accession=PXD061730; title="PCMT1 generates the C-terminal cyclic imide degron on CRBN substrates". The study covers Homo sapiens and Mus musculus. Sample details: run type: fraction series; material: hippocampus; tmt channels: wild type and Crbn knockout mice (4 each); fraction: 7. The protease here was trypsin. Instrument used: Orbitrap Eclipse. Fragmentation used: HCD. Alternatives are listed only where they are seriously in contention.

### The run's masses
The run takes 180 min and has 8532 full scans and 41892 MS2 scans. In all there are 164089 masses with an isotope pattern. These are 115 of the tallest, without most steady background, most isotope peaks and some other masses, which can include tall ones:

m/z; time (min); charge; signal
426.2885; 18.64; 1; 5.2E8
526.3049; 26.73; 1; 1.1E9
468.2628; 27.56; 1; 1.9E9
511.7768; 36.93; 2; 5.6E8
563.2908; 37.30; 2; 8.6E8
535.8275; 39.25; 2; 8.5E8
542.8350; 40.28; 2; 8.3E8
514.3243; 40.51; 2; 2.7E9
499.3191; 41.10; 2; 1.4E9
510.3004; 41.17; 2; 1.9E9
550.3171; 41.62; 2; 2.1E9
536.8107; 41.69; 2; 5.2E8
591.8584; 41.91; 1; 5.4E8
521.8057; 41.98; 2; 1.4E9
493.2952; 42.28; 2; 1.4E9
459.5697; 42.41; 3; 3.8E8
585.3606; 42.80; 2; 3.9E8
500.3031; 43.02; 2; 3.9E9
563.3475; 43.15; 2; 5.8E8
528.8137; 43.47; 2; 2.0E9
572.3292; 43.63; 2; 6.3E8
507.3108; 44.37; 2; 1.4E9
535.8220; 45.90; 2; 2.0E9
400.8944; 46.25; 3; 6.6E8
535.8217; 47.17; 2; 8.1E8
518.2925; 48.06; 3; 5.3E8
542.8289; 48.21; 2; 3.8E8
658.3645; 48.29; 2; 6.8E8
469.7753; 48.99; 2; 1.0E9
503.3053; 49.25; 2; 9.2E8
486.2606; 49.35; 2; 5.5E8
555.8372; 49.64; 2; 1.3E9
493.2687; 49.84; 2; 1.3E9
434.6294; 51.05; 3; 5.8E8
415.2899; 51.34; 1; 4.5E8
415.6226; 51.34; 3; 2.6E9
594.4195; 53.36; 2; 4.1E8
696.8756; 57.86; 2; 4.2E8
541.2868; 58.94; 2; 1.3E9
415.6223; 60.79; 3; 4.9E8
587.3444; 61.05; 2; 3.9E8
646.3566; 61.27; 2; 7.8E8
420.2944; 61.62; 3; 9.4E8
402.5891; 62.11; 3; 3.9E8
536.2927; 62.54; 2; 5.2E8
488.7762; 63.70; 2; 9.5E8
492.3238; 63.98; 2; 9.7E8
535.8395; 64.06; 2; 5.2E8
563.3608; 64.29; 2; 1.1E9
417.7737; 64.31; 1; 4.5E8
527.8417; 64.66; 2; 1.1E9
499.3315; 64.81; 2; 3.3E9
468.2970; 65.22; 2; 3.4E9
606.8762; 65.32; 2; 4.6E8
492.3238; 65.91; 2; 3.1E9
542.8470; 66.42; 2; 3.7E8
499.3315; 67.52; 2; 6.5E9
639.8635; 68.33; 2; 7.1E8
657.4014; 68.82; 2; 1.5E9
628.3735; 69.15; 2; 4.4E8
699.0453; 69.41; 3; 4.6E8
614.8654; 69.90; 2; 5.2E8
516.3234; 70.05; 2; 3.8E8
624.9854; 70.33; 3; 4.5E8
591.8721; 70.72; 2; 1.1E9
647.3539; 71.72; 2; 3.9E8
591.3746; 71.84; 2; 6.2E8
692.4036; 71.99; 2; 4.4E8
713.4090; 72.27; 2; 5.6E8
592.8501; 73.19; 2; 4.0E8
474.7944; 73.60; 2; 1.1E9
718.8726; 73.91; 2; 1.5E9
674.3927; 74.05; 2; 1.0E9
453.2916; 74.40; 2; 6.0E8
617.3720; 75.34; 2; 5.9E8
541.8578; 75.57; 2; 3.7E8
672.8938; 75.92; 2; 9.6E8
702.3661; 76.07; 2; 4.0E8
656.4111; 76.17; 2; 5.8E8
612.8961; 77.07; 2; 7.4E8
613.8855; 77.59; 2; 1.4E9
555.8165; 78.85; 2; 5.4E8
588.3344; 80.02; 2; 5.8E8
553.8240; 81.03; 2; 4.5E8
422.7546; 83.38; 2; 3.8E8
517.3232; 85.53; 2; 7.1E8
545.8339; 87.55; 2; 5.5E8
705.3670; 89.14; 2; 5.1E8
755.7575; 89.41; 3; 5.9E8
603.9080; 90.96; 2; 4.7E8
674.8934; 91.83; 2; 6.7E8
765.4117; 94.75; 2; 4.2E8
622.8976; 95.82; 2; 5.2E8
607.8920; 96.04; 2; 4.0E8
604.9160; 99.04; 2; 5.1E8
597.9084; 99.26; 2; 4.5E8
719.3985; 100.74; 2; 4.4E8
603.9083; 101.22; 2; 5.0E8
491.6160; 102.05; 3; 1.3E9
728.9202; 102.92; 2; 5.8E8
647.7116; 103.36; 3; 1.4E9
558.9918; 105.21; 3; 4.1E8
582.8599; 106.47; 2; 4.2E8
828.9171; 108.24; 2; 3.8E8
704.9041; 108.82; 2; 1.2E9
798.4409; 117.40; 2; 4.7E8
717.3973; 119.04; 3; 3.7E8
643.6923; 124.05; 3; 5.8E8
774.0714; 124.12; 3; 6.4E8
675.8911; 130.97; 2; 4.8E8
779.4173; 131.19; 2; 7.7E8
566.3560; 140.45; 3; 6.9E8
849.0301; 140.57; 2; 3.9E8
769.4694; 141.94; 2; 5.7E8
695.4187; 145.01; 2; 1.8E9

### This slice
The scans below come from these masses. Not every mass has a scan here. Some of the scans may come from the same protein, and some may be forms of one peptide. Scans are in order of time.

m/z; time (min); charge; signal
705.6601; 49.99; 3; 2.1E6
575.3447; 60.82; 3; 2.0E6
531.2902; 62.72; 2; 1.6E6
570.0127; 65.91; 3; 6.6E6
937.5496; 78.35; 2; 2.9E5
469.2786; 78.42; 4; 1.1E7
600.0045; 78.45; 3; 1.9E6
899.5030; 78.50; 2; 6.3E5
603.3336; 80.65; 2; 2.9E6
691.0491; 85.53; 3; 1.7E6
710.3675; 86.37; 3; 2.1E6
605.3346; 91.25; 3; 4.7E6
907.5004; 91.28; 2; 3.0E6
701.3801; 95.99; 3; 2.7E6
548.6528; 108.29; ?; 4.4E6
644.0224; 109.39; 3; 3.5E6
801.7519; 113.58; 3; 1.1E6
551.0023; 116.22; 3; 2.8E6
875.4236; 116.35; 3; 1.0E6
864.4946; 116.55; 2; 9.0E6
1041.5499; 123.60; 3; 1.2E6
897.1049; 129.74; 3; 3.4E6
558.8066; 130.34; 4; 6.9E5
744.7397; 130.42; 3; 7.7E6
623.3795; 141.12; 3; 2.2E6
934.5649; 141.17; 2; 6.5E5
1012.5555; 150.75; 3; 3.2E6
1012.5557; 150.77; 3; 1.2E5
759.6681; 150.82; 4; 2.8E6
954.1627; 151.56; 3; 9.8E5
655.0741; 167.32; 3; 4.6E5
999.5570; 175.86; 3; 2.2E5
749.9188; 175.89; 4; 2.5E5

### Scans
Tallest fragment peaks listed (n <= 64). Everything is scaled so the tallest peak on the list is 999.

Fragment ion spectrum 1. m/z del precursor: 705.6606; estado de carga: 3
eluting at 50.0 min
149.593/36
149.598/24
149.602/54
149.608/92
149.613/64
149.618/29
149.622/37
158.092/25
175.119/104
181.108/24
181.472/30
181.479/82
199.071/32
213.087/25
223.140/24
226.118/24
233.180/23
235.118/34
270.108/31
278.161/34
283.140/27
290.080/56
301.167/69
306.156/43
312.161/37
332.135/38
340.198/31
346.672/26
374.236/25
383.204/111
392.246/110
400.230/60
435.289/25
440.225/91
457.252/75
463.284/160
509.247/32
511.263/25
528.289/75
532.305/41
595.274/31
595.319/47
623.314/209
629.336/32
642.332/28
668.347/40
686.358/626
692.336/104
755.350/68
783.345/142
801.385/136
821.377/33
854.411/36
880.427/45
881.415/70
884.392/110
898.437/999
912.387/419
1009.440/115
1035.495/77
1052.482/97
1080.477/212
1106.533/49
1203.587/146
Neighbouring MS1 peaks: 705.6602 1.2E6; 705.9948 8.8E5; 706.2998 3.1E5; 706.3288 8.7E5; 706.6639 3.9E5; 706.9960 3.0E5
Proposed sequence: [TMTpro]-SAC[Carbamidomethyl]C[Carbamidomethyl]EPAHPDGTAGPGAR
Posterior probability: 99%
Not ruled out: n/a
From: Taperin (Tprn, A2AI08)
Ions assigned:
y1 175.119
y4 400.230
y5 457.252
y6 528.289
y7 629.336
y8 686.358
y9 801.385
y10 898.437
y11 1035.495
y12 1106.533
y13 1203.587
b1 392.246
b2 463.284
b3 623.314
b4 783.345
b5 912.387
b6 1009.440
b7 1080.477
y1-NH3 158.092
y4-NH3 383.204
y5-NH3 440.225
y6-NH3 511.263
y8-H2O 668.347
y10-H2O 880.427
y10-NH3 881.415
y11-H2O++ 509.247
a2 435.289
a3 595.319
a4 755.350
a5 884.392
a7 1052.482
int(PD) 213.087
int(AGP) 226.118
int(HP) 235.118
int(PDG) 270.108
int(AGPG) 283.140
int(C[Carbamidomethyl]E) 290.080
int(PAH) 306.156

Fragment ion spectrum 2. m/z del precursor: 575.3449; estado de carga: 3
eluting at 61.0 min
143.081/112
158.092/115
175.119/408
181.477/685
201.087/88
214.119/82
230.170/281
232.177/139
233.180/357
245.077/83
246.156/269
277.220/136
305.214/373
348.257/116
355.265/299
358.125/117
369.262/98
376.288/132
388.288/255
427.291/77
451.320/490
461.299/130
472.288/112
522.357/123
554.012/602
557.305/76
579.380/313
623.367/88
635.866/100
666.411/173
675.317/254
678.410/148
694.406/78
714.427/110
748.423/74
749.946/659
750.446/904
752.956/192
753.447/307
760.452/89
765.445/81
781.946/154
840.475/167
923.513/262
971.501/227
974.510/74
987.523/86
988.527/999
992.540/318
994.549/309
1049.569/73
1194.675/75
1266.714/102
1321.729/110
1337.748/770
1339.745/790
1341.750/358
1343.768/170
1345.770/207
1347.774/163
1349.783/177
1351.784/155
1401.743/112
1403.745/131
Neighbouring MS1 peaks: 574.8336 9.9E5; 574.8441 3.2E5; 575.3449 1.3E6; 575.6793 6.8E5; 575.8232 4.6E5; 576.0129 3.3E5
Proposed sequence: [TMTpro]-K[TMTpro]M[Oxidation]SSSGAK[TMTpro]
Posterior probability: 90%
Not ruled out: n/a
From: 2',3'-cyclic-nucleotide 3'-phosphodiesterase (Cnp, P16330)
Ions assigned:
y1 451.320
y2 522.357
y3 579.380
y4 666.411
y5 753.447
y6 840.475
b1++ 369.262
y7-CH4SO 923.513
precursor-CH4SO+++ 554.012
cleaved tag 305.214

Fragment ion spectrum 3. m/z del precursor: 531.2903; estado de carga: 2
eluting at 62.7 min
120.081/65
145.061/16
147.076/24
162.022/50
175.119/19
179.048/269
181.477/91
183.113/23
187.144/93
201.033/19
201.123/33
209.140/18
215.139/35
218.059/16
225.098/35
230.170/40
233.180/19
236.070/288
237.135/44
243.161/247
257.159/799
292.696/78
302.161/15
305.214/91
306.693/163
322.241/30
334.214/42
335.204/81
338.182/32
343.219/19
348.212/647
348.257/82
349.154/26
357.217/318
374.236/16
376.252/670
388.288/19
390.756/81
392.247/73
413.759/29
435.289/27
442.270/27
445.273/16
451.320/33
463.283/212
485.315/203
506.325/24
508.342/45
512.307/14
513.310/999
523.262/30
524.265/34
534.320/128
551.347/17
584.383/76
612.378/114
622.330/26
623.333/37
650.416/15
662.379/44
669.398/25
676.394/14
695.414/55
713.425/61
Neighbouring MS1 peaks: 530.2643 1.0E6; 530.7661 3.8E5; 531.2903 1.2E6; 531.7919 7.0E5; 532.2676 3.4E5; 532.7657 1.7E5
Proposed sequence: [TMTpro]-AHVTLGC[Carbamidomethyl]
Posterior probability: 98%
Not ruled out: n/a
From: 2',3'-cyclic-nucleotide 3'-phosphodiesterase (Cnp, P16330)
Ions assigned:
y1 179.048
y2 236.070
y3 349.154
b1 376.252
b2 513.310
b3 612.378
b4 713.425
b4++ 357.217
b5++ 413.759
b6++ 442.270
y2-H2O 218.059
b4-H2O 695.414
b4-H2O++ 348.212
a1 348.257
a2 485.315
a3 584.383
int(VT-H2O) 183.113
int(TL-CO) 187.144
int(VT) 201.123
int(HV-CO) 209.140
int(TL) 215.139
int(HV) 237.135
int(HVT) 338.182
cleaved tag 305.214

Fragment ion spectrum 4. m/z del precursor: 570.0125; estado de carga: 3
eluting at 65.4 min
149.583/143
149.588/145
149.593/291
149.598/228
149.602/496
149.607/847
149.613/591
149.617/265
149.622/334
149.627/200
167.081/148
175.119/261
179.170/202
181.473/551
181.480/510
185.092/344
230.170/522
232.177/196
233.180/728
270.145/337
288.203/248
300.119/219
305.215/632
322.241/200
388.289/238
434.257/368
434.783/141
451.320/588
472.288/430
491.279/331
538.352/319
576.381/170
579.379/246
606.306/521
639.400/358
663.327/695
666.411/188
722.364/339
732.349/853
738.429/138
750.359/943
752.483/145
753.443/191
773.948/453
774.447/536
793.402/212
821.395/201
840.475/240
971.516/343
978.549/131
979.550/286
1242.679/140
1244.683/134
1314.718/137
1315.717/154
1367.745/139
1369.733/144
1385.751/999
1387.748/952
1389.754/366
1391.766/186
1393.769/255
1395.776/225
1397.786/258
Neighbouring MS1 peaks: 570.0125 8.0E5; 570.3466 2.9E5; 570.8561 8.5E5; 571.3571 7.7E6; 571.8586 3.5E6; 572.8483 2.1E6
Compared with scan 2, this peptide measures about 16.00 Da lighter. Shared peaks include scan 2's y1, y3, y4, y5 and y6.
Proposed sequence: [TMTpro]-K[TMTpro]MSSSGAK[TMTpro]
Posterior probability: 90%
Not ruled out: n/a
From: 2',3'-cyclic-nucleotide 3'-phosphodiesterase (Cnp, P16330)
Ions assigned:
y1 451.320
y3 579.379
y4 666.411
y5 753.443
y6 840.475
y7 971.516
b2++ 434.783
cleaved tag 305.215

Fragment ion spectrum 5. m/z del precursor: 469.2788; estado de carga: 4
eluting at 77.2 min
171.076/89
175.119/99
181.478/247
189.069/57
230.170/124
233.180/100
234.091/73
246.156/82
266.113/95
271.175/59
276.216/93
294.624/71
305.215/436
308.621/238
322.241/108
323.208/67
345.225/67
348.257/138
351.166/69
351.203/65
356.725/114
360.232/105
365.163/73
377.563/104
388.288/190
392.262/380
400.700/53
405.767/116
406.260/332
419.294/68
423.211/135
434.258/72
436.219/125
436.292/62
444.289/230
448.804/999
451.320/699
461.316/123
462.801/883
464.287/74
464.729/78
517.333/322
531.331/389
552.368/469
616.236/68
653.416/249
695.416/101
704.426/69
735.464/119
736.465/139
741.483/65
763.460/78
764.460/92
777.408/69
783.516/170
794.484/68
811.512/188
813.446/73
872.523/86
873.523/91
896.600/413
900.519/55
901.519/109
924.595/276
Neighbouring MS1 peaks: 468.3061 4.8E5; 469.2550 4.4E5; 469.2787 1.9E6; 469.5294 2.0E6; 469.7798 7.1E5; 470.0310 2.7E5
Proposed sequence: [TMTpro]-RPPGVLHC[Carbamidomethyl]TTK[TMTpro]
Posterior probability: 99%
Not ruled out: n/a
From: 2',3'-cyclic-nucleotide 3'-phosphodiesterase (Cnp, P16330)
Ions assigned:
y1 451.320
y2 552.368
y3 653.416
y4 813.446
b1 461.316
b4++ 356.725
b5 811.512
b5++ 406.260
b6 924.595
b6++ 462.801
b7++ 531.331
b2-NH3++ 271.175
b4-NH3 695.416
b5-NH3 794.484
a5 783.516
a6 896.600
int(PPGV) 351.203
int(PPGVL) 464.287
cleaved tag 305.215

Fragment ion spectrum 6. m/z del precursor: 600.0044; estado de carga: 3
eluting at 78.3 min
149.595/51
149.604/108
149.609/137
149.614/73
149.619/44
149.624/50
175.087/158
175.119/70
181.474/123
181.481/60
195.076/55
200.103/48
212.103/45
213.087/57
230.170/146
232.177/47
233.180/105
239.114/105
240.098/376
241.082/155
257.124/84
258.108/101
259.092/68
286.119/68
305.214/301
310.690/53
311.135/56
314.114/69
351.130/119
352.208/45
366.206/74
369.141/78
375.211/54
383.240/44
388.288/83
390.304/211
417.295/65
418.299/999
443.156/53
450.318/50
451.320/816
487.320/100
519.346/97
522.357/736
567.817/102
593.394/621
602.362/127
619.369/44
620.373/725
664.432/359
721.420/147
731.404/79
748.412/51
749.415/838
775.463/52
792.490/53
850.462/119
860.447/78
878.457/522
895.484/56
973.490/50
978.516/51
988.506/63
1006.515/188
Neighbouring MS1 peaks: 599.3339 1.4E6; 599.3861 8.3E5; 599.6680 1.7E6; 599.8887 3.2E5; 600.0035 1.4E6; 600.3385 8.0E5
Proposed sequence: [TMTpro]-LW[Oxidation]EEQQAAAK[TMTpro]
Posterior probability: 90%
Not ruled out: n/a
From: Glucosidase 2 subunit beta (Prkcsh, O08795)
Ions assigned:
y1 451.320
y2 522.357
y3 593.394
y4 664.432
y5 792.490
b1 418.299
b2 620.373
b3 749.415
b4 878.457
b5 1006.515
y5-NH3 775.463
b2-H2O 602.362
b3-H2O 731.404
b4-H2O 860.447
b5-H2O 988.506
a1 390.304
a3 721.420
a4 850.462
a5 978.516
int(QA) 200.103
int(EQ-H2O) 240.098
int(EE-H2O) 241.082
int(QQ) 257.124
int(EQ) 258.108
int(EE) 259.092
cleaved tag 305.214

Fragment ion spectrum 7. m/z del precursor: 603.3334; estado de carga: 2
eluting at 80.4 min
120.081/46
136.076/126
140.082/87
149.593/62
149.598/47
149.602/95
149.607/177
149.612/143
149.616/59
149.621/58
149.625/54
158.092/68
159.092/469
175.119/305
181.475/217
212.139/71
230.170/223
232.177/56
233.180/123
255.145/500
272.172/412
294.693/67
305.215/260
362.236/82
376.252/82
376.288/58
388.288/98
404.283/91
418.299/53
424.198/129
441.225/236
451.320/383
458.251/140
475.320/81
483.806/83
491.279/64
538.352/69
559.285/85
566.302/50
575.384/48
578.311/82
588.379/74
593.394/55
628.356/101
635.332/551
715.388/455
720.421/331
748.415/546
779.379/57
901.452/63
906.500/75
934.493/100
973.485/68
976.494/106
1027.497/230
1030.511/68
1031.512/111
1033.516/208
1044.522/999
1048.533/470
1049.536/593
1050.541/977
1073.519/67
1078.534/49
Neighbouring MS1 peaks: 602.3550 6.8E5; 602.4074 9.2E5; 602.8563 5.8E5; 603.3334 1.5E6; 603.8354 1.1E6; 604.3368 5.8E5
Proposed sequence: [TMTpro]-GESGIWPR
Posterior probability: 99%
Not ruled out: n/a
From: Neurobeachin (Nbea, Q9EPN1)
Ions assigned:
y1 175.119
y2 272.172
y3 458.251
y5 628.356
y6 715.388
b1 362.236
b2 491.279
b3 578.311
b4 635.332
b5 748.415
b6 934.493
y1-NH3 158.092
y2-NH3 255.145
y3-NH3 441.225
a5 720.421
a6 906.500
W immonium 159.092
cleaved tag 305.215

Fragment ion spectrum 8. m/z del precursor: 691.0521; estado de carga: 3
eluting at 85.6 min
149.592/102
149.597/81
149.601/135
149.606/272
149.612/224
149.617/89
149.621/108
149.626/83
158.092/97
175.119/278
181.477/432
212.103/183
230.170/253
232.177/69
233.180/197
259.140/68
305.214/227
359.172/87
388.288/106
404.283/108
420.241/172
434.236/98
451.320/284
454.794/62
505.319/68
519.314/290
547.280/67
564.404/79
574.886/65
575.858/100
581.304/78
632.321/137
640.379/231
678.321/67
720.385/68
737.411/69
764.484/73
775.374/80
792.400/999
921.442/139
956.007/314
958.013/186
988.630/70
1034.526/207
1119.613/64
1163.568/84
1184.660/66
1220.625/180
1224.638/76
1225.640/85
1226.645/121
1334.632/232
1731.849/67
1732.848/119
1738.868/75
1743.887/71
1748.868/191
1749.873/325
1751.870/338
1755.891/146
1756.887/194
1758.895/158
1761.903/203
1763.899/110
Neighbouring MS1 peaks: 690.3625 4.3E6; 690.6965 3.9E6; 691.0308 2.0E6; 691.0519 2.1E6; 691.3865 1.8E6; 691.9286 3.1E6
Proposed sequence: [TMTpro]-K[TMTpro]GNEIEPNFSATR
Posterior probability: 99%
Not ruled out: n/a
From: Arpin (Arpin, Q9D0A3)
Ions assigned:
y1 175.119
y4 434.236
y5 581.304
y7 792.400
y8 921.442
y9 1034.526
y10 1163.568
y12 1334.632
b3++ 454.794
b4++ 519.314
b5++ 575.858
b6++ 640.379
y1-NH3 158.092
y2-NH3 259.140
y6-NH3 678.321
y7-NH3 775.374
b8-NH3++ 737.411
int(PNF) 359.172
cleaved tag 305.214

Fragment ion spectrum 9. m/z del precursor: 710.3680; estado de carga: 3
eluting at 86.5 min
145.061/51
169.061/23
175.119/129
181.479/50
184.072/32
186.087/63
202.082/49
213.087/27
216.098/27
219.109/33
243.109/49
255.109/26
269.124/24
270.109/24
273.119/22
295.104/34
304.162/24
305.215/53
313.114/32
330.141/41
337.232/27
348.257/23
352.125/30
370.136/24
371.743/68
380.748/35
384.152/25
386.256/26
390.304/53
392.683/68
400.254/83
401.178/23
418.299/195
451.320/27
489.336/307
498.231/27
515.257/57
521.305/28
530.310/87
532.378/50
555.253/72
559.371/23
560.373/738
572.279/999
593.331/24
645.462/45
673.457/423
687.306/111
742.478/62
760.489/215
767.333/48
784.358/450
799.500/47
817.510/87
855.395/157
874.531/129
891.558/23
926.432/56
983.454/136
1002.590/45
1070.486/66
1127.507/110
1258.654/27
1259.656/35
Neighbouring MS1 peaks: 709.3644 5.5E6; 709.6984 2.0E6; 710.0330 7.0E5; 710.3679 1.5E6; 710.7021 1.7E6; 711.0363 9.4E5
Proposed sequence: [TMTpro]-LAALSGGQGSGAAPDGPNER
Posterior probability: 99%
Not ruled out: n/a
From: Taperin (Tprn, A2AI08)
Ions assigned:
y1 175.119
y2 304.162
y4 515.257
y5 572.279
y6 687.306
y7 784.358
y7++ 392.683
y8 855.395
y9 926.432
y10 983.454
y11 1070.486
y12 1127.507
b1 418.299
b2 489.336
b3 560.373
b4 673.457
b5 760.489
b6 817.510
b7 874.531
b8 1002.590
y3-NH3 401.178
y4-NH3 498.231
y5-NH3 555.253
y7-NH3 767.333
b5-H2O 742.478
b6-H2O 799.500
a1 390.304
a3 532.378
a4 645.462
int(SG) 145.061
int(SGG-H2O) 184.072
int(GQ) 186.087
int(SGG) 202.082
int(PD) 213.087
int(SGA) 216.098
int(GGQ) 243.109
int(QGS-H2O) 255.109
int(GPN) 269.124
int(PDG) 270.109
int(QGS) 273.119
int(SGGQ) 330.141
int(DGPN) 384.152
cleaved tag 305.215

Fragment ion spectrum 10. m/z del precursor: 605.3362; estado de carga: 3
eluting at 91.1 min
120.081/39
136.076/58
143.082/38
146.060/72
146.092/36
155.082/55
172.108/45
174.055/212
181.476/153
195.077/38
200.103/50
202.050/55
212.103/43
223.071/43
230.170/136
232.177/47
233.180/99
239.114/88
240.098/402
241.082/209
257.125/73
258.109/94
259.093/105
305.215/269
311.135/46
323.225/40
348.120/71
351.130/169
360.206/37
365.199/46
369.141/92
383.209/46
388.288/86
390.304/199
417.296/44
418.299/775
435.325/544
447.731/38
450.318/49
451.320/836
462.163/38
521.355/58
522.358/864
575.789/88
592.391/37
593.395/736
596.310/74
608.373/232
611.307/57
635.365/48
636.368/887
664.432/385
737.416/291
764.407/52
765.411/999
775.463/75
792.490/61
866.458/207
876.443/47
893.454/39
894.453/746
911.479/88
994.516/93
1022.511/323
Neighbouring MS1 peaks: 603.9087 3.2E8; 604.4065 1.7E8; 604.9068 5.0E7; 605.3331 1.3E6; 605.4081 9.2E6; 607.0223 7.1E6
Relative to scan 6, the neutral mass is about 16.00 Da heavier. Recurring here: that scan's b1, y1, y2, y3, y4 and y5. Moved by the same mass: scan 6's b2 to 636.368, b3 to 765.411, b4 to 894.453, b5 to 1022.511.
Proposed sequence: [TMTpro]-LW[Dioxidation]EEQQAAAK[TMTpro]
Posterior probability: 90%
Not ruled out: n/a
From: Glucosidase 2 subunit beta (Prkcsh, O08795)
Ions assigned:
y1 451.320
y2 522.358
y3 593.395
y4 664.432
y5 792.490
b1 418.299
b2 636.368
b3 765.411
b4 894.453
b5 1022.511
y5-NH3 775.463
b4-H2O 876.443
a1 390.304
a2 608.373
a3 737.416
a4 866.458
a5 994.516
int(AA) 143.082
int(QA-CO) 172.108
int(QA) 200.103
int(EQ-H2O) 240.098
int(EE-H2O) 241.082
int(QQ) 257.125
int(EQ) 258.109
int(EE) 259.093
int(W[Dioxidation]E) 348.120
cleaved tag 305.215

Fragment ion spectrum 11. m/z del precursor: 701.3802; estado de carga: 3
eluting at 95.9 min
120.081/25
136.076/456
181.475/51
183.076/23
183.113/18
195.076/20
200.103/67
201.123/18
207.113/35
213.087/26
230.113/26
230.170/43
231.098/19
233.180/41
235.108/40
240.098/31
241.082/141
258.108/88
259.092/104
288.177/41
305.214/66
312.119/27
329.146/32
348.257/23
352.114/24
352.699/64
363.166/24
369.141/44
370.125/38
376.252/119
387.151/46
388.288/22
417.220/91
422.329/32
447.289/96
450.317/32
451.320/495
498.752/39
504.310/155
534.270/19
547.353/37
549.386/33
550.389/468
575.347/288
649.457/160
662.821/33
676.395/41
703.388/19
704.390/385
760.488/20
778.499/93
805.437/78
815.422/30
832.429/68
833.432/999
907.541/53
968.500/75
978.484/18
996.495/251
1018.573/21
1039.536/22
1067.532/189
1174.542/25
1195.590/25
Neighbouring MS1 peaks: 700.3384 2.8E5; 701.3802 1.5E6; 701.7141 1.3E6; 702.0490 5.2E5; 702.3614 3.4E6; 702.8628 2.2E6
Proposed sequence: [TMTpro]-AAGAEEYAQQ[Deamidated]EVVK[TMTpro]
Posterior probability: 99%
Not ruled out: n/a
From: 2',3'-cyclic-nucleotide 3'-phosphodiesterase (Cnp, P16330)
Ions assigned:
y1 451.320
y2 550.389
y3 649.457
y4 778.499
y5 907.541
b1 376.252
b2 447.289
b3 504.310
b4 575.347
b5 704.390
b6 833.432
b7 996.495
b8 1067.532
b9 1195.590
y4-H2O 760.488
y6-NH3 1018.573
b6-H2O 815.422
b7-H2O 978.484
a1 348.257
a4 547.353
a5 676.395
a6 805.437
a7 968.500
a8 1039.536
int(AQ) 200.103
int(YA-CO) 207.113
int(QQ[Deamidated]-CO) 230.113
int(EE-CO) 231.098
int(YA) 235.108
int(EE-H2O) 241.082
int(QQ[Deamidated]) 258.108
int(EE) 259.092
int(AQQ[Deamidated]) 329.146
int(YAQ) 363.166
int(QQ[Deamidated]E-H2O) 369.141
int(QQ[Deamidated]E) 387.151
Y immonium 136.076
cleaved tag 305.214

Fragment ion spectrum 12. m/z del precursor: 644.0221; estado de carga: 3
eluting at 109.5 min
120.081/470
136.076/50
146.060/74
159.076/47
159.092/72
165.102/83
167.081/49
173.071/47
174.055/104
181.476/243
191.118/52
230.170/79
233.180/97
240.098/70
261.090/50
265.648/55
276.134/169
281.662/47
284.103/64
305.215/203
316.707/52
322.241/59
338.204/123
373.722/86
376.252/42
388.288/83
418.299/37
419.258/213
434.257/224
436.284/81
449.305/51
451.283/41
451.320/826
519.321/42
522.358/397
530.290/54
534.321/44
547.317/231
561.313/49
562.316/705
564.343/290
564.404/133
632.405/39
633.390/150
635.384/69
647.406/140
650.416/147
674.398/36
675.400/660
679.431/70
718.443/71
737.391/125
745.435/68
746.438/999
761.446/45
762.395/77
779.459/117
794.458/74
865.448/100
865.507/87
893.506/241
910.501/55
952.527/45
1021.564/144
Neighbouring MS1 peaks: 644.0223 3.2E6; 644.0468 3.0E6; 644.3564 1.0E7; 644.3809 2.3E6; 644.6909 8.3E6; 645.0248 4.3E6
Proposed sequence: [TMTpro]-NQW[Trp->Kynurenin]QLSADDLK[TMTpro]
Posterior probability: 90%
Not ruled out: n/a
From: 2',3'-cyclic-nucleotide 3'-phosphodiesterase (Cnp, P16330)
Ions assigned:
y1 451.320
y2 564.404
y3 679.431
y4 794.458
y6 952.527
b1 419.258
b2 547.317
b3 737.391
b4 865.448
b2-NH3 530.290
a2 519.321
W immonium 159.092
cleaved tag 305.215

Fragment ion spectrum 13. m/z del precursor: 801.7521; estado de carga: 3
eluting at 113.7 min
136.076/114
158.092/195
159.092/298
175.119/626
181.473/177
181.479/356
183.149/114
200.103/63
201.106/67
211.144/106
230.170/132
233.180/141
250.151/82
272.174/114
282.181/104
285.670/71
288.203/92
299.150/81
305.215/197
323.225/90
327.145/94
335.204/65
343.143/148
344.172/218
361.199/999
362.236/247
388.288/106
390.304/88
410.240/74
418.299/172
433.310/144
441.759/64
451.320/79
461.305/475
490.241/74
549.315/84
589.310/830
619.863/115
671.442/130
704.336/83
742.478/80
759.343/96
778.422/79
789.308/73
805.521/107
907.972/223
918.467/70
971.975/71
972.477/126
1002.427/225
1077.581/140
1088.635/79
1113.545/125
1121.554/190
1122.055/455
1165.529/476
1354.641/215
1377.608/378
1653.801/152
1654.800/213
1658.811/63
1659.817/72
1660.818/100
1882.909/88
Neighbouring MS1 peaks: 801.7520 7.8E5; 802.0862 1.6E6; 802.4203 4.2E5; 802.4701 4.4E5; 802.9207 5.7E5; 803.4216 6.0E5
Proposed sequence: [TMTpro]-GVPLAQRPDSC[Carbamidomethyl]TLDVEWR
Posterior probability: 99%
Not ruled out: n/a
From: Plexin-B1 (Plxnb1, Q8CJH3)
Ions assigned:
y1 175.119
y2 361.199
y3 490.241
y4 589.310
y5 704.336
y7 918.467
y9 1165.529
y11 1377.608
y16++ 971.975
b1 362.236
b2 461.305
b4 671.442
b5 742.478
b9++ 619.863
b14++ 907.972
y1-NH3 158.092
y2-NH3 344.172
a2 433.310
int(PL-CO) 183.149
int(AQ) 200.103
int(PL) 211.144
int(PLA) 282.181
int(PLAQ) 410.240
W immonium 159.092
cleaved tag 305.215
y16++ isotope 972.477

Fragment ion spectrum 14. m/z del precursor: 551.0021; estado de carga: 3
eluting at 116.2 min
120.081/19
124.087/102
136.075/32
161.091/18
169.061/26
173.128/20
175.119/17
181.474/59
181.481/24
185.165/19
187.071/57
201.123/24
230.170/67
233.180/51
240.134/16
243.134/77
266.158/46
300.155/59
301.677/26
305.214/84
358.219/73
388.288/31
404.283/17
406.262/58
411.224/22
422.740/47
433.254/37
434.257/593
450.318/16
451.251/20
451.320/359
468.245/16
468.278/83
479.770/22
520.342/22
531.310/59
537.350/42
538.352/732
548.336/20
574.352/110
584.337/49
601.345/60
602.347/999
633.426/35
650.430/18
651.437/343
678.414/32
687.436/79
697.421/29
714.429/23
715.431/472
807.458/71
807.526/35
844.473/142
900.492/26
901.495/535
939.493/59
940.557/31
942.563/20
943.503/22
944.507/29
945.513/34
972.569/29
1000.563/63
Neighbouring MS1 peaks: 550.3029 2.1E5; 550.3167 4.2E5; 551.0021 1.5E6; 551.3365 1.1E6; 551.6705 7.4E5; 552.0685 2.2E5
Proposed sequence: [TMTpro]-EPALEGVLSK[TMTpro]
Posterior probability: 99%
Not ruled out: n/a
From: Oxysterol-binding protein-related protein 10 (Osbpl10, S4R1M9)
Ions assigned:
y1 451.320
y2 538.352
y3 651.437
y5 807.526
b1 434.257
b2 531.310
b3 602.347
b4 715.431
b5 844.473
b6 901.495
b7 1000.563
y2-H2O 520.342
y3-H2O 633.426
b3-H2O 584.337
b4-H2O 697.421
a1 406.262
a3 574.352
a4 687.436
a7 972.569
int(EG-H2O) 169.061
int(LS-CO) 173.128
int(EG) 187.071
int(LS) 201.123
int(LE) 243.134
int(LEG) 300.155
int(PALE) 411.224
int(PALEG) 468.245
cleaved tag 305.214

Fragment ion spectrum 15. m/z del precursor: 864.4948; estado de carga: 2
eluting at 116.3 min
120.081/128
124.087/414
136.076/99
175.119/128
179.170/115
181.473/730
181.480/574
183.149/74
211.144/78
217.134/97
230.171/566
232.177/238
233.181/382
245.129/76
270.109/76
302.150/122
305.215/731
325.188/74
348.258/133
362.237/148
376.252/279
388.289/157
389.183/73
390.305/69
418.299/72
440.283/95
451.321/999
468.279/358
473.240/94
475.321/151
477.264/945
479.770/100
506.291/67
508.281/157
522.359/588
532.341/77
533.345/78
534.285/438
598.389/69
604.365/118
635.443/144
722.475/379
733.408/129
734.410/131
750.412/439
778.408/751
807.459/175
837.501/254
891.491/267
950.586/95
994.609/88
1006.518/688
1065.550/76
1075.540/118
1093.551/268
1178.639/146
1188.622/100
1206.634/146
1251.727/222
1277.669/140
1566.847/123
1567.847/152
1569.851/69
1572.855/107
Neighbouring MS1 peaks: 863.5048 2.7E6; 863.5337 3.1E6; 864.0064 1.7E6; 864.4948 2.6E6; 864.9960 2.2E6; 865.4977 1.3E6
Proposed sequence: [TMTpro]-GDGPFLDSLAK[TMTpro]
Posterior probability: 50%
Not ruled out: [TMTpro]-GDGPFIDSLAK[TMTpro], 50%
These differ only by I and L, which have the same mass.
From: Arpin (Arpin, Q9D0A3)
Ions assigned for the first candidate:
y1 451.321
y2 522.359
y3 635.443
y4 722.475
y5 837.501
y6 950.586
y9 1251.727
b1 362.237
b2 477.264
b3 534.285
b5 778.408
b6 891.491
b7 1006.518
b8 1093.551
b9 1206.634
b10 1277.669
b8-H2O 1075.540
b9-H2O 1188.622
a3 506.291
a5 750.412
a8 1065.550
a9 1178.639
int(PF-CO) 217.134
int(PF) 245.129
int(DGP) 270.109
int(GPF) 302.150
int(PFLD) 473.240
F immonium 120.081
cleaved tag 305.215

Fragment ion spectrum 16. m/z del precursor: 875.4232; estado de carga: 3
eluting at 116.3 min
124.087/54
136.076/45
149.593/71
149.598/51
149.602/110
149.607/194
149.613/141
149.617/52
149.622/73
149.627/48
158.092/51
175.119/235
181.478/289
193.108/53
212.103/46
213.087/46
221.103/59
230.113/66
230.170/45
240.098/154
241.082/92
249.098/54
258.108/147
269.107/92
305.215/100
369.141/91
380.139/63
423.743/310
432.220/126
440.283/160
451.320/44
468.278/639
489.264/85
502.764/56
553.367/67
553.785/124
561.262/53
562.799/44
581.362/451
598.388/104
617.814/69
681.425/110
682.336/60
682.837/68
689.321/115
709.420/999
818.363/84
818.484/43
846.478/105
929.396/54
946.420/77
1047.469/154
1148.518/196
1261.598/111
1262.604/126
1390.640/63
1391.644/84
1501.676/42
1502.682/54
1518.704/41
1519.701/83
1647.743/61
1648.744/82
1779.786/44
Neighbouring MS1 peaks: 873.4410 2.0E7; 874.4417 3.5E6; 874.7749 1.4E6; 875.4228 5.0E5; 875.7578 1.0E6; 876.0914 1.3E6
Proposed sequence: [TMTpro]-YIQHMEQELTTQEQEQER
Posterior probability: 99%
Not ruled out: n/a
From: E3 ubiquitin-protein ligase RNF25 (Rnf25, Q9QZR0)
Ions assigned:
y1 175.119
y3 432.220
y4 561.262
y5 689.321
y6 818.363
y7 946.420
y8 1047.469
y9 1148.518
y10 1261.598
y11 1390.640
y12 1518.704
y13 1647.743
b1 468.278
b2 581.362
b3 709.420
b4 846.478
b4++ 423.743
b5++ 489.264
b6++ 553.785
b7++ 617.814
b8++ 682.336
y1-NH3 158.092
y7-NH3 929.396
y12-NH3 1501.676
a1 440.283
a2 553.367
a3 681.425
a4 818.484
int(TQ-H2O) 212.103
int(TQ) 230.113
int(EQ-H2O) 240.098
int(EQ) 258.108
int(HM) 269.107
Y immonium 136.076
cleaved tag 305.215
b8++ isotope 682.837
y10 isotope 1262.604
y11 isotope 1391.644
y12-NH3 isotope 1502.682
y13 isotope 1648.744

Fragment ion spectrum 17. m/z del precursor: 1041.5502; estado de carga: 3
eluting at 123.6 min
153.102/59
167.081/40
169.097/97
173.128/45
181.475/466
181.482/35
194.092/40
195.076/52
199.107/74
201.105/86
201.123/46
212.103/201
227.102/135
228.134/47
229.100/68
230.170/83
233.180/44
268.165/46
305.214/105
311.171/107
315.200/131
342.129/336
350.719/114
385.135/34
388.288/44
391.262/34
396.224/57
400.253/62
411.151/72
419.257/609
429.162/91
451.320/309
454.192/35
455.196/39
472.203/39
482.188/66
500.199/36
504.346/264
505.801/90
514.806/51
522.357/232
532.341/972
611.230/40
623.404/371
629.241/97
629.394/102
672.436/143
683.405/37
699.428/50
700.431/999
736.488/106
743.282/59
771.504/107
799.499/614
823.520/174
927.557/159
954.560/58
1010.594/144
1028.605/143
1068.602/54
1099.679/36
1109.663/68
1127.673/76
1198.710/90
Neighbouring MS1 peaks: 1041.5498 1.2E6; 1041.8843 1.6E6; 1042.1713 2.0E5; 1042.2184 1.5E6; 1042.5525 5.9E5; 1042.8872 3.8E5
Proposed sequence: [TMTpro]-NLPAVQTVAPMPEDSAENMSITAK[TMTpro]
Posterior probability: 99%
Not ruled out: n/a
From: Neurobeachin (Nbea, Q9EPN1)
Ions assigned:
y1 451.320
y2 522.357
y3 623.404
y4 736.488
y5 823.520
y6 954.560
y7 1068.602
b1 419.257
b2 532.341
b3 629.394
b4 700.431
b5 799.499
b6 927.557
b7 1028.605
b8 1127.673
b9 1198.710
b4-NH3 683.405
b7-H2O 1010.594
b8-H2O 1109.663
a1 391.262
a2 504.346
a4 672.436
a5 771.504
a8 1099.679
int(PA) 169.097
int(TV-CO) 173.128
int(PE-CO) 199.107
int(PM-CO) 201.105
int(TV) 201.123
int(PE) 227.102
int(VQ) 228.134
int(PM) 229.100
int(PAV) 268.165
int(PED) 342.129
int(PAVQ) 396.224
int(PEDS) 429.162
int(PMPE) 455.196
int(PEDSA) 500.199
int(PEDSAE) 629.241
cleaved tag 305.214

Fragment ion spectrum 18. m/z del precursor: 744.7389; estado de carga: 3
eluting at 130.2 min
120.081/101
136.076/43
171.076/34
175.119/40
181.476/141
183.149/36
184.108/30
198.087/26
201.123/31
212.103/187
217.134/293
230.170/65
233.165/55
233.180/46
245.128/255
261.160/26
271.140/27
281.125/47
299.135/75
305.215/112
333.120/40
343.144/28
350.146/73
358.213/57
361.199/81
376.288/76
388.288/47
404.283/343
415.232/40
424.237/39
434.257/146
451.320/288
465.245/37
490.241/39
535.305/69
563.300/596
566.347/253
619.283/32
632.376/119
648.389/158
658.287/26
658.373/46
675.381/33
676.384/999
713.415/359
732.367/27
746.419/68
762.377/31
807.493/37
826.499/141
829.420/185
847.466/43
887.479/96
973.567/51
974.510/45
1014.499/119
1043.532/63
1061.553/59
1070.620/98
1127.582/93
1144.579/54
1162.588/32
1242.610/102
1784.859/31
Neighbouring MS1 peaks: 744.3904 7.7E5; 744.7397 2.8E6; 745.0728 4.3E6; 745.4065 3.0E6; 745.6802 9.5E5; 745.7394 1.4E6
Proposed sequence: [TMTpro]-EELPNSSTPFLFDK[TMTpro]
Posterior probability: 99%
Not ruled out: n/a
From: Neurobeachin (Nbea, Q9EPN1)
Ions assigned:
y1 451.320
y2 566.347
y3 713.415
y4 826.499
y5 973.567
y6 1070.620
b1 434.257
b2 563.300
b3 676.384
b5 887.479
b6 974.510
b7 1061.553
b8 1162.588
b3-H2O 658.373
b7-H2O 1043.532
b8-H2O 1144.579
b9-NH3 1242.610
a2 535.305
a3 648.389
int(PN-CO) 184.108
int(PN) 212.103
int(PF-CO) 217.134
int(FL-CO) 233.165
int(PF) 245.128
int(FL) 261.160
int(PNS-H2O) 281.125
int(PNS) 299.135
int(PFL) 358.213
F immonium 120.081
cleaved tag 305.215

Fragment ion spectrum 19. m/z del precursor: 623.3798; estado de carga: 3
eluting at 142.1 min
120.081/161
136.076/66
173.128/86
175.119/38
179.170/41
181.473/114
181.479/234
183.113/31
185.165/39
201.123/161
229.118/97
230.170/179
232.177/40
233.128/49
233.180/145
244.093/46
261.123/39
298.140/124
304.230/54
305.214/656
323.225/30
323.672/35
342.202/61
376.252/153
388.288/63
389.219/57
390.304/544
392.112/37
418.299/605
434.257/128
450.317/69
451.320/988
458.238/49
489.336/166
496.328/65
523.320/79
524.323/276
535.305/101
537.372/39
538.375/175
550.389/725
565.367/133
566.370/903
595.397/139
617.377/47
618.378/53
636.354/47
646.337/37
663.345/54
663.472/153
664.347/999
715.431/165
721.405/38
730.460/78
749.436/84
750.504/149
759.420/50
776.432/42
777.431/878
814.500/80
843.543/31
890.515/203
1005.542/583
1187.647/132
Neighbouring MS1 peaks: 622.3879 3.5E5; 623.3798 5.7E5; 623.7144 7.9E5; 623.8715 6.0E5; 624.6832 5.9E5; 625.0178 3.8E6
Proposed sequence: [TMTpro]-ETELLDLSLVK[TMTpro]
Posterior probability: 99%
Not ruled out: n/a
From: 1-phosphatidylinositol 4,5-bisphosphate phosphodiesterase beta-1 (Plcb1, Q9Z1B3)
Ions assigned:
y1 451.320
y2 550.389
y3 663.472
y4 750.504
b1 434.257
b2 535.305
b3 664.347
b4 777.431
b5 890.515
b6 1005.542
b3-H2O 646.337
b4-H2O 759.420
b8-H2O 1187.647
a3 636.354
a4 749.436
precursor-H2O+++ 617.377
int(LS-CO) 173.128
int(LS-H2O) 183.113
int(LS) 201.123
int(LD) 229.118
int(LLD) 342.202
cleaved tag 305.214

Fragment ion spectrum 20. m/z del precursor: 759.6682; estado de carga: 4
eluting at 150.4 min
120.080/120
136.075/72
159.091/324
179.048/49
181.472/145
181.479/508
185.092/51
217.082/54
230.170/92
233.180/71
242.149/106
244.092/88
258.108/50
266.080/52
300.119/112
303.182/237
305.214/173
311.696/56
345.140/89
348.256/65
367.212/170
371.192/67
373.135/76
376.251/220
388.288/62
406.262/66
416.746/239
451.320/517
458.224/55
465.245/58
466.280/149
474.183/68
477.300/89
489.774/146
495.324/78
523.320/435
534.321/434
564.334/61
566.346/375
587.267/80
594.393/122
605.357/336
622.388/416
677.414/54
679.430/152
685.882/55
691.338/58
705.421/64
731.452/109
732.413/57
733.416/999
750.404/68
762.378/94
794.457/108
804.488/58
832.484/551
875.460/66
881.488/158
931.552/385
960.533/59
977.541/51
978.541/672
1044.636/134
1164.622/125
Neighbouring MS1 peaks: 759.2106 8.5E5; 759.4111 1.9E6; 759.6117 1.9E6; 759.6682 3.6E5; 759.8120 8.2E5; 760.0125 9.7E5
Proposed sequence: [TMTpro]-TAGAQVVLTDQELQLWPSDLDK[TMTpro]
Posterior probability: 99%
Not ruled out: n/a
From: 2',3'-cyclic-nucleotide 3'-phosphodiesterase (Cnp, P16330)
Ions assigned:
y1 451.320
y2 566.346
y3 679.430
y4 794.457
y5 881.488
y6 978.541
y6++ 489.774
y7 1164.622
b1 406.262
b2 477.300
b3 534.321
b4 605.357
b5 733.416
b6 832.484
b7 931.552
b8 1044.636
y6-H2O 960.533
a5 705.421
a6 804.488
int(PS) 185.092
int(TD) 217.082
int(LQ) 242.149
int(DQ) 244.092
int(QE) 258.108
int(PSD) 300.119
int(TDQ) 345.140
int(QEL) 371.192
int(DQE) 373.135
int(LTDQ) 458.224
int(TDQE) 474.183
W immonium 159.091
cleaved tag 305.214

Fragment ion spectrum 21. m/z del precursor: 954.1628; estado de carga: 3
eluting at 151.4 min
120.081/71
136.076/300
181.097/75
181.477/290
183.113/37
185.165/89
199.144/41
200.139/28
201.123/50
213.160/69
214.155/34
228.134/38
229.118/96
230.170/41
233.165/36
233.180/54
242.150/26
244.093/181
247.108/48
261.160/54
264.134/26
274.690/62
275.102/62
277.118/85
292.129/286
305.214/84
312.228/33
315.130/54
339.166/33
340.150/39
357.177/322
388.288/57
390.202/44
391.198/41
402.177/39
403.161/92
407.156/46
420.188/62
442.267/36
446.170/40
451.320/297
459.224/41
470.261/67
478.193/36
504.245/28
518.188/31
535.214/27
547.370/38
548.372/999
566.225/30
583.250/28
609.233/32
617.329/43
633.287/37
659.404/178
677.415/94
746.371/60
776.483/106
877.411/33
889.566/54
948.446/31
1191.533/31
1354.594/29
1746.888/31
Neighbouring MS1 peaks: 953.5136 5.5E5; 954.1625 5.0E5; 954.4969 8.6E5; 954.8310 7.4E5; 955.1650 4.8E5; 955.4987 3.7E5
Proposed sequence: LDQLFEMADQYQYQVVLVEPK[TMTpro]
Posterior probability: 99%
Not ruled out: n/a
From: 2',3'-cyclic-nucleotide 3'-phosphodiesterase (Cnp, P16330)
Ions assigned:
y1 451.320
y2 548.372
y2++ 274.690
y3 677.415
y4 776.483
y5 889.566
b2 229.118
b3 357.177
b4 470.261
b5 617.329
b6 746.371
b7 877.411
b8 948.446
b10 1191.533
b11 1354.594
y3-H2O 659.404
b3-H2O 339.166
b3-NH3 340.150
a2 201.123
a4 442.267
int(VL-CO) 185.165
int(VV) 199.144
int(QV-CO) 200.139
int(VL) 213.160
int(QL-CO) 214.155
int(QV) 228.134
int(LF-CO) 233.165
int(QL) 242.150
int(DQ) 244.093
int(LF) 261.160
int(QY-CO) 264.134
int(FE) 277.118
int(QY) 292.129
int(VVL) 312.228
int(ADQ) 315.130
int(LFE) 390.202
int(YQV) 391.198
int(DQY) 407.156
int(QYQ) 420.188
int(MADQ) 446.170
int(ADQY) 478.193
int(DQLF) 504.245
int(DQYQ) 535.214
int(QYQY) 583.250
F immonium 120.081
Y immonium 136.076
cleaved tag 305.214

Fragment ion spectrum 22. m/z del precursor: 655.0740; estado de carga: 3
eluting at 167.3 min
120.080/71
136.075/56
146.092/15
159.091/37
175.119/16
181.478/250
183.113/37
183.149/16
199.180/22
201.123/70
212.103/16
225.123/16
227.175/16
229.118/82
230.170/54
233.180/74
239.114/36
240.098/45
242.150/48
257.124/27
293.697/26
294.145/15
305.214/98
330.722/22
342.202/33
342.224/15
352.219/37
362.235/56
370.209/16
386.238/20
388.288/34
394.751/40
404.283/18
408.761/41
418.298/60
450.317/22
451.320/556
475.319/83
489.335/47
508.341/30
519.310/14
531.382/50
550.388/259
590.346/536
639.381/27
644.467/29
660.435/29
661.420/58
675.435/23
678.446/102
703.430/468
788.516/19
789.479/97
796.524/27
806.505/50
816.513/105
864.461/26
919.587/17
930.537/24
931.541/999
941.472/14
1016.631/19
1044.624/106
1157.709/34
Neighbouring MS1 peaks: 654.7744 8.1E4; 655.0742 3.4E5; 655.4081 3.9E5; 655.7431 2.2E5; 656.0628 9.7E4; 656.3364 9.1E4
Proposed sequence: [TMTpro]-GLDLLDILQQVK[TMTpro]
Posterior probability: 99%
Not ruled out: n/a
From: 2',3'-cyclic-nucleotide 3'-phosphodiesterase (Cnp, P16330)
Ions assigned:
y1 451.320
y2 550.388
y3 678.446
y4 806.505
y5 919.587
b1 362.235
b2 475.319
b3 590.346
b4 703.430
b5 816.513
b6 931.541
b7 1044.624
b8 1157.709
y3-H2O 660.435
y3-NH3 661.420
y4-NH3 789.479
a4 675.435
a5 788.516
a7 1016.631
int(LL-CO) 199.180
int(LD-CO) 201.123
int(LL) 227.175
int(LD) 229.118
int(LQ) 242.150
int(QQ) 257.124
int(LDL) 342.202
int(LQQ) 370.209
cleaved tag 305.214

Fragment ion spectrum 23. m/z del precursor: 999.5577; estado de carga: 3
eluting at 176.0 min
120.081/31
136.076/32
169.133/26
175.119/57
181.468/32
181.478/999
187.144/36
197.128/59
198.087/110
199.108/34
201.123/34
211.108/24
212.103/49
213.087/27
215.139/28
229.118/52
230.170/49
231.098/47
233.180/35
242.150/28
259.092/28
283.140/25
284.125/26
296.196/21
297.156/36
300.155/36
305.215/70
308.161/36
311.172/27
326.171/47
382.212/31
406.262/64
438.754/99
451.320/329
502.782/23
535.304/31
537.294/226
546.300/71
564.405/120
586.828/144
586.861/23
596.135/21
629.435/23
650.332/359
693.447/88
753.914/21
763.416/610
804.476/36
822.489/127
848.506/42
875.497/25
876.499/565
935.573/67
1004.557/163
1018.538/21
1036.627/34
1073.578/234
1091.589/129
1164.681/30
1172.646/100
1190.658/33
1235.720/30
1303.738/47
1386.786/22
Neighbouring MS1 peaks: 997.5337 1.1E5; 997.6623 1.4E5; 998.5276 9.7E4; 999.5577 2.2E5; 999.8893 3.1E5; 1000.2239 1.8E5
Proposed sequence: [TMTpro]-TEDLIQSVLTEVEAQTIEELK[TMTpro]
Posterior probability: 99%
Not ruled out: n/a
From: 1-phosphatidylinositol 4,5-bisphosphate phosphodiesterase beta-1 (Plcb1, Q9Z1B3)
Ions assigned:
y1 451.320
y2 564.405
y3 693.447
y4 822.489
y5 935.573
y6 1036.627
y7 1164.681
y8 1235.720
b1 406.262
b2 535.304
b3 650.332
b4 763.416
b5 876.499
b6 1004.557
b7 1091.589
b8 1190.658
b9 1303.738
y4-H2O 804.476
b7-H2O 1073.578
b8-H2O 1172.646
b10-H2O 1386.786
a5 848.506
int(LT-CO) 187.144
int(LT-H2O) 197.128
int(DL-CO) 201.123
int(TE-H2O) 213.087
int(LT) 215.139
int(DL) 229.118
int(TE) 231.098
int(IQ) 242.150
int(EE) 259.092
int(VEA) 300.155
cleaved tag 305.215

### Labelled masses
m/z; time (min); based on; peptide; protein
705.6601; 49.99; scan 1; [TMTpro]-SAC[Carbamidomethyl]C[Carbamidomethyl]EPAHPDGTAGPGAR; Tprn
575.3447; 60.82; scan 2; [TMTpro]-K[TMTpro]M[Oxidation]SSSGAK[TMTpro]; Cnp
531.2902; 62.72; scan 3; [TMTpro]-AHVTLGC[Carbamidomethyl]; Cnp
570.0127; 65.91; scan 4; [TMTpro]-K[TMTpro]MSSSGAK[TMTpro]; Cnp
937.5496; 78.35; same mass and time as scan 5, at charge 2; [TMTpro]-RPPGVLHC[Carbamidomethyl]TTK[TMTpro]; Cnp
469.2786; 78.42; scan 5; [TMTpro]-RPPGVLHC[Carbamidomethyl]TTK[TMTpro]; Cnp
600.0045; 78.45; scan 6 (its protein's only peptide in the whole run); [TMTpro]-LW[Oxidation]EEQQAAAK[TMTpro]; Prkcsh (rests on one peptide)
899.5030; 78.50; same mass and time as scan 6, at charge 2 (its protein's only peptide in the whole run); [TMTpro]-LW[Oxidation]EEQQAAAK[TMTpro]; Prkcsh (rests on one peptide)
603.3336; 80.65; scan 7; [TMTpro]-GESGIWPR; Nbea
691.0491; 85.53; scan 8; [TMTpro]-K[TMTpro]GNEIEPNFSATR; Arpin
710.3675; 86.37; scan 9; [TMTpro]-LAALSGGQGSGAAPDGPNER; Tprn
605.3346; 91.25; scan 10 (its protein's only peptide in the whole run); [TMTpro]-LW[Dioxidation]EEQQAAAK[TMTpro]; Prkcsh (rests on one peptide)
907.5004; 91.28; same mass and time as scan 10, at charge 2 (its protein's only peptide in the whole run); [TMTpro]-LW[Dioxidation]EEQQAAAK[TMTpro]; Prkcsh (rests on one peptide)
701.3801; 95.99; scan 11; [TMTpro]-AAGAEEYAQQ[Deamidated]EVVK[TMTpro]; Cnp
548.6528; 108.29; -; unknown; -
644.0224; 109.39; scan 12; [TMTpro]-NQW[Trp->Kynurenin]QLSADDLK[TMTpro]; Cnp
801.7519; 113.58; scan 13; [TMTpro]-GVPLAQRPDSC[Carbamidomethyl]TLDVEWR; Plxnb1
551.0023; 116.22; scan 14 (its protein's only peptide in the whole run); [TMTpro]-EPALEGVLSK[TMTpro]; Osbpl10 (rests on one peptide)
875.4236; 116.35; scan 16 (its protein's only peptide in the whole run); [TMTpro]-YIQHMEQELTTQEQEQER; Rnf25 (rests on one peptide)
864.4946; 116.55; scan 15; [TMTpro]-GDGPFLDSLAK[TMTpro] (I or L uncertain); Arpin
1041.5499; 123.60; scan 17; [TMTpro]-NLPAVQTVAPMPEDSAENMSITAK[TMTpro]; Nbea
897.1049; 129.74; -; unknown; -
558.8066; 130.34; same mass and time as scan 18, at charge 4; [TMTpro]-EELPNSSTPFLFDK[TMTpro]; Nbea
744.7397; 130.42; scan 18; [TMTpro]-EELPNSSTPFLFDK[TMTpro]; Nbea
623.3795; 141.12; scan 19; [TMTpro]-ETELLDLSLVK[TMTpro]; Plcb1
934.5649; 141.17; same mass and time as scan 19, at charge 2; [TMTpro]-ETELLDLSLVK[TMTpro]; Plcb1
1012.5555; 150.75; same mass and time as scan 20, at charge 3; [TMTpro]-TAGAQVVLTDQELQLWPSDLDK[TMTpro]; Cnp
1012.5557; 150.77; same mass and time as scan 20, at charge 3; [TMTpro]-TAGAQVVLTDQELQLWPSDLDK[TMTpro]; Cnp
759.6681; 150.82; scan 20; [TMTpro]-TAGAQVVLTDQELQLWPSDLDK[TMTpro]; Cnp
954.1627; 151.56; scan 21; LDQLFEMADQYQYQVVLVEPK[TMTpro]; Cnp
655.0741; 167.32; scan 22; [TMTpro]-GLDLLDILQQVK[TMTpro]; Cnp
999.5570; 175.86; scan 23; [TMTpro]-TEDLIQSVLTEVEAQTIEELK[TMTpro]; Plcb1
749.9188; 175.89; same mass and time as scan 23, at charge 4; [TMTpro]-TEDLIQSVLTEVEAQTIEELK[TMTpro]; Plcb1

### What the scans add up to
- Scans 1 and 9: 2 peptides of Taperin (Tprn, A2AI08). These scans cover residues 30-49 and 208-225 of its 749 residues.
- Scans 2, 3, 4, 5, 11, 12, 20, 21 and 22: 8 peptides of 2',3'-cyclic-nucleotide 3'-phosphodiesterase (Cnp, P16330). These scans cover residues 20-27, 130-150, 164-174, 244-254, 261-274, 294-315, 328-334 and 344-355 of its 420 residues.
- Scans 7, 17 and 18: 3 peptides of Neurobeachin (Nbea, Q9EPN1). These scans cover residues 194-201, 1127-1140 and 1854-1877 of its 2936 residues.
- Scans 8 and 15: 2 peptides of Arpin (Arpin, Q9D0A3). These scans cover residues 77-89 and 164-174 of its 226 residues.
- Scans 19 and 23: 2 peptides of 1-phosphatidylinositol 4,5-bisphosphate phosphodiesterase beta-1 (Plcb1, Q9Z1B3). These scans cover residues 60-70 and 894-914 of its 1216 residues.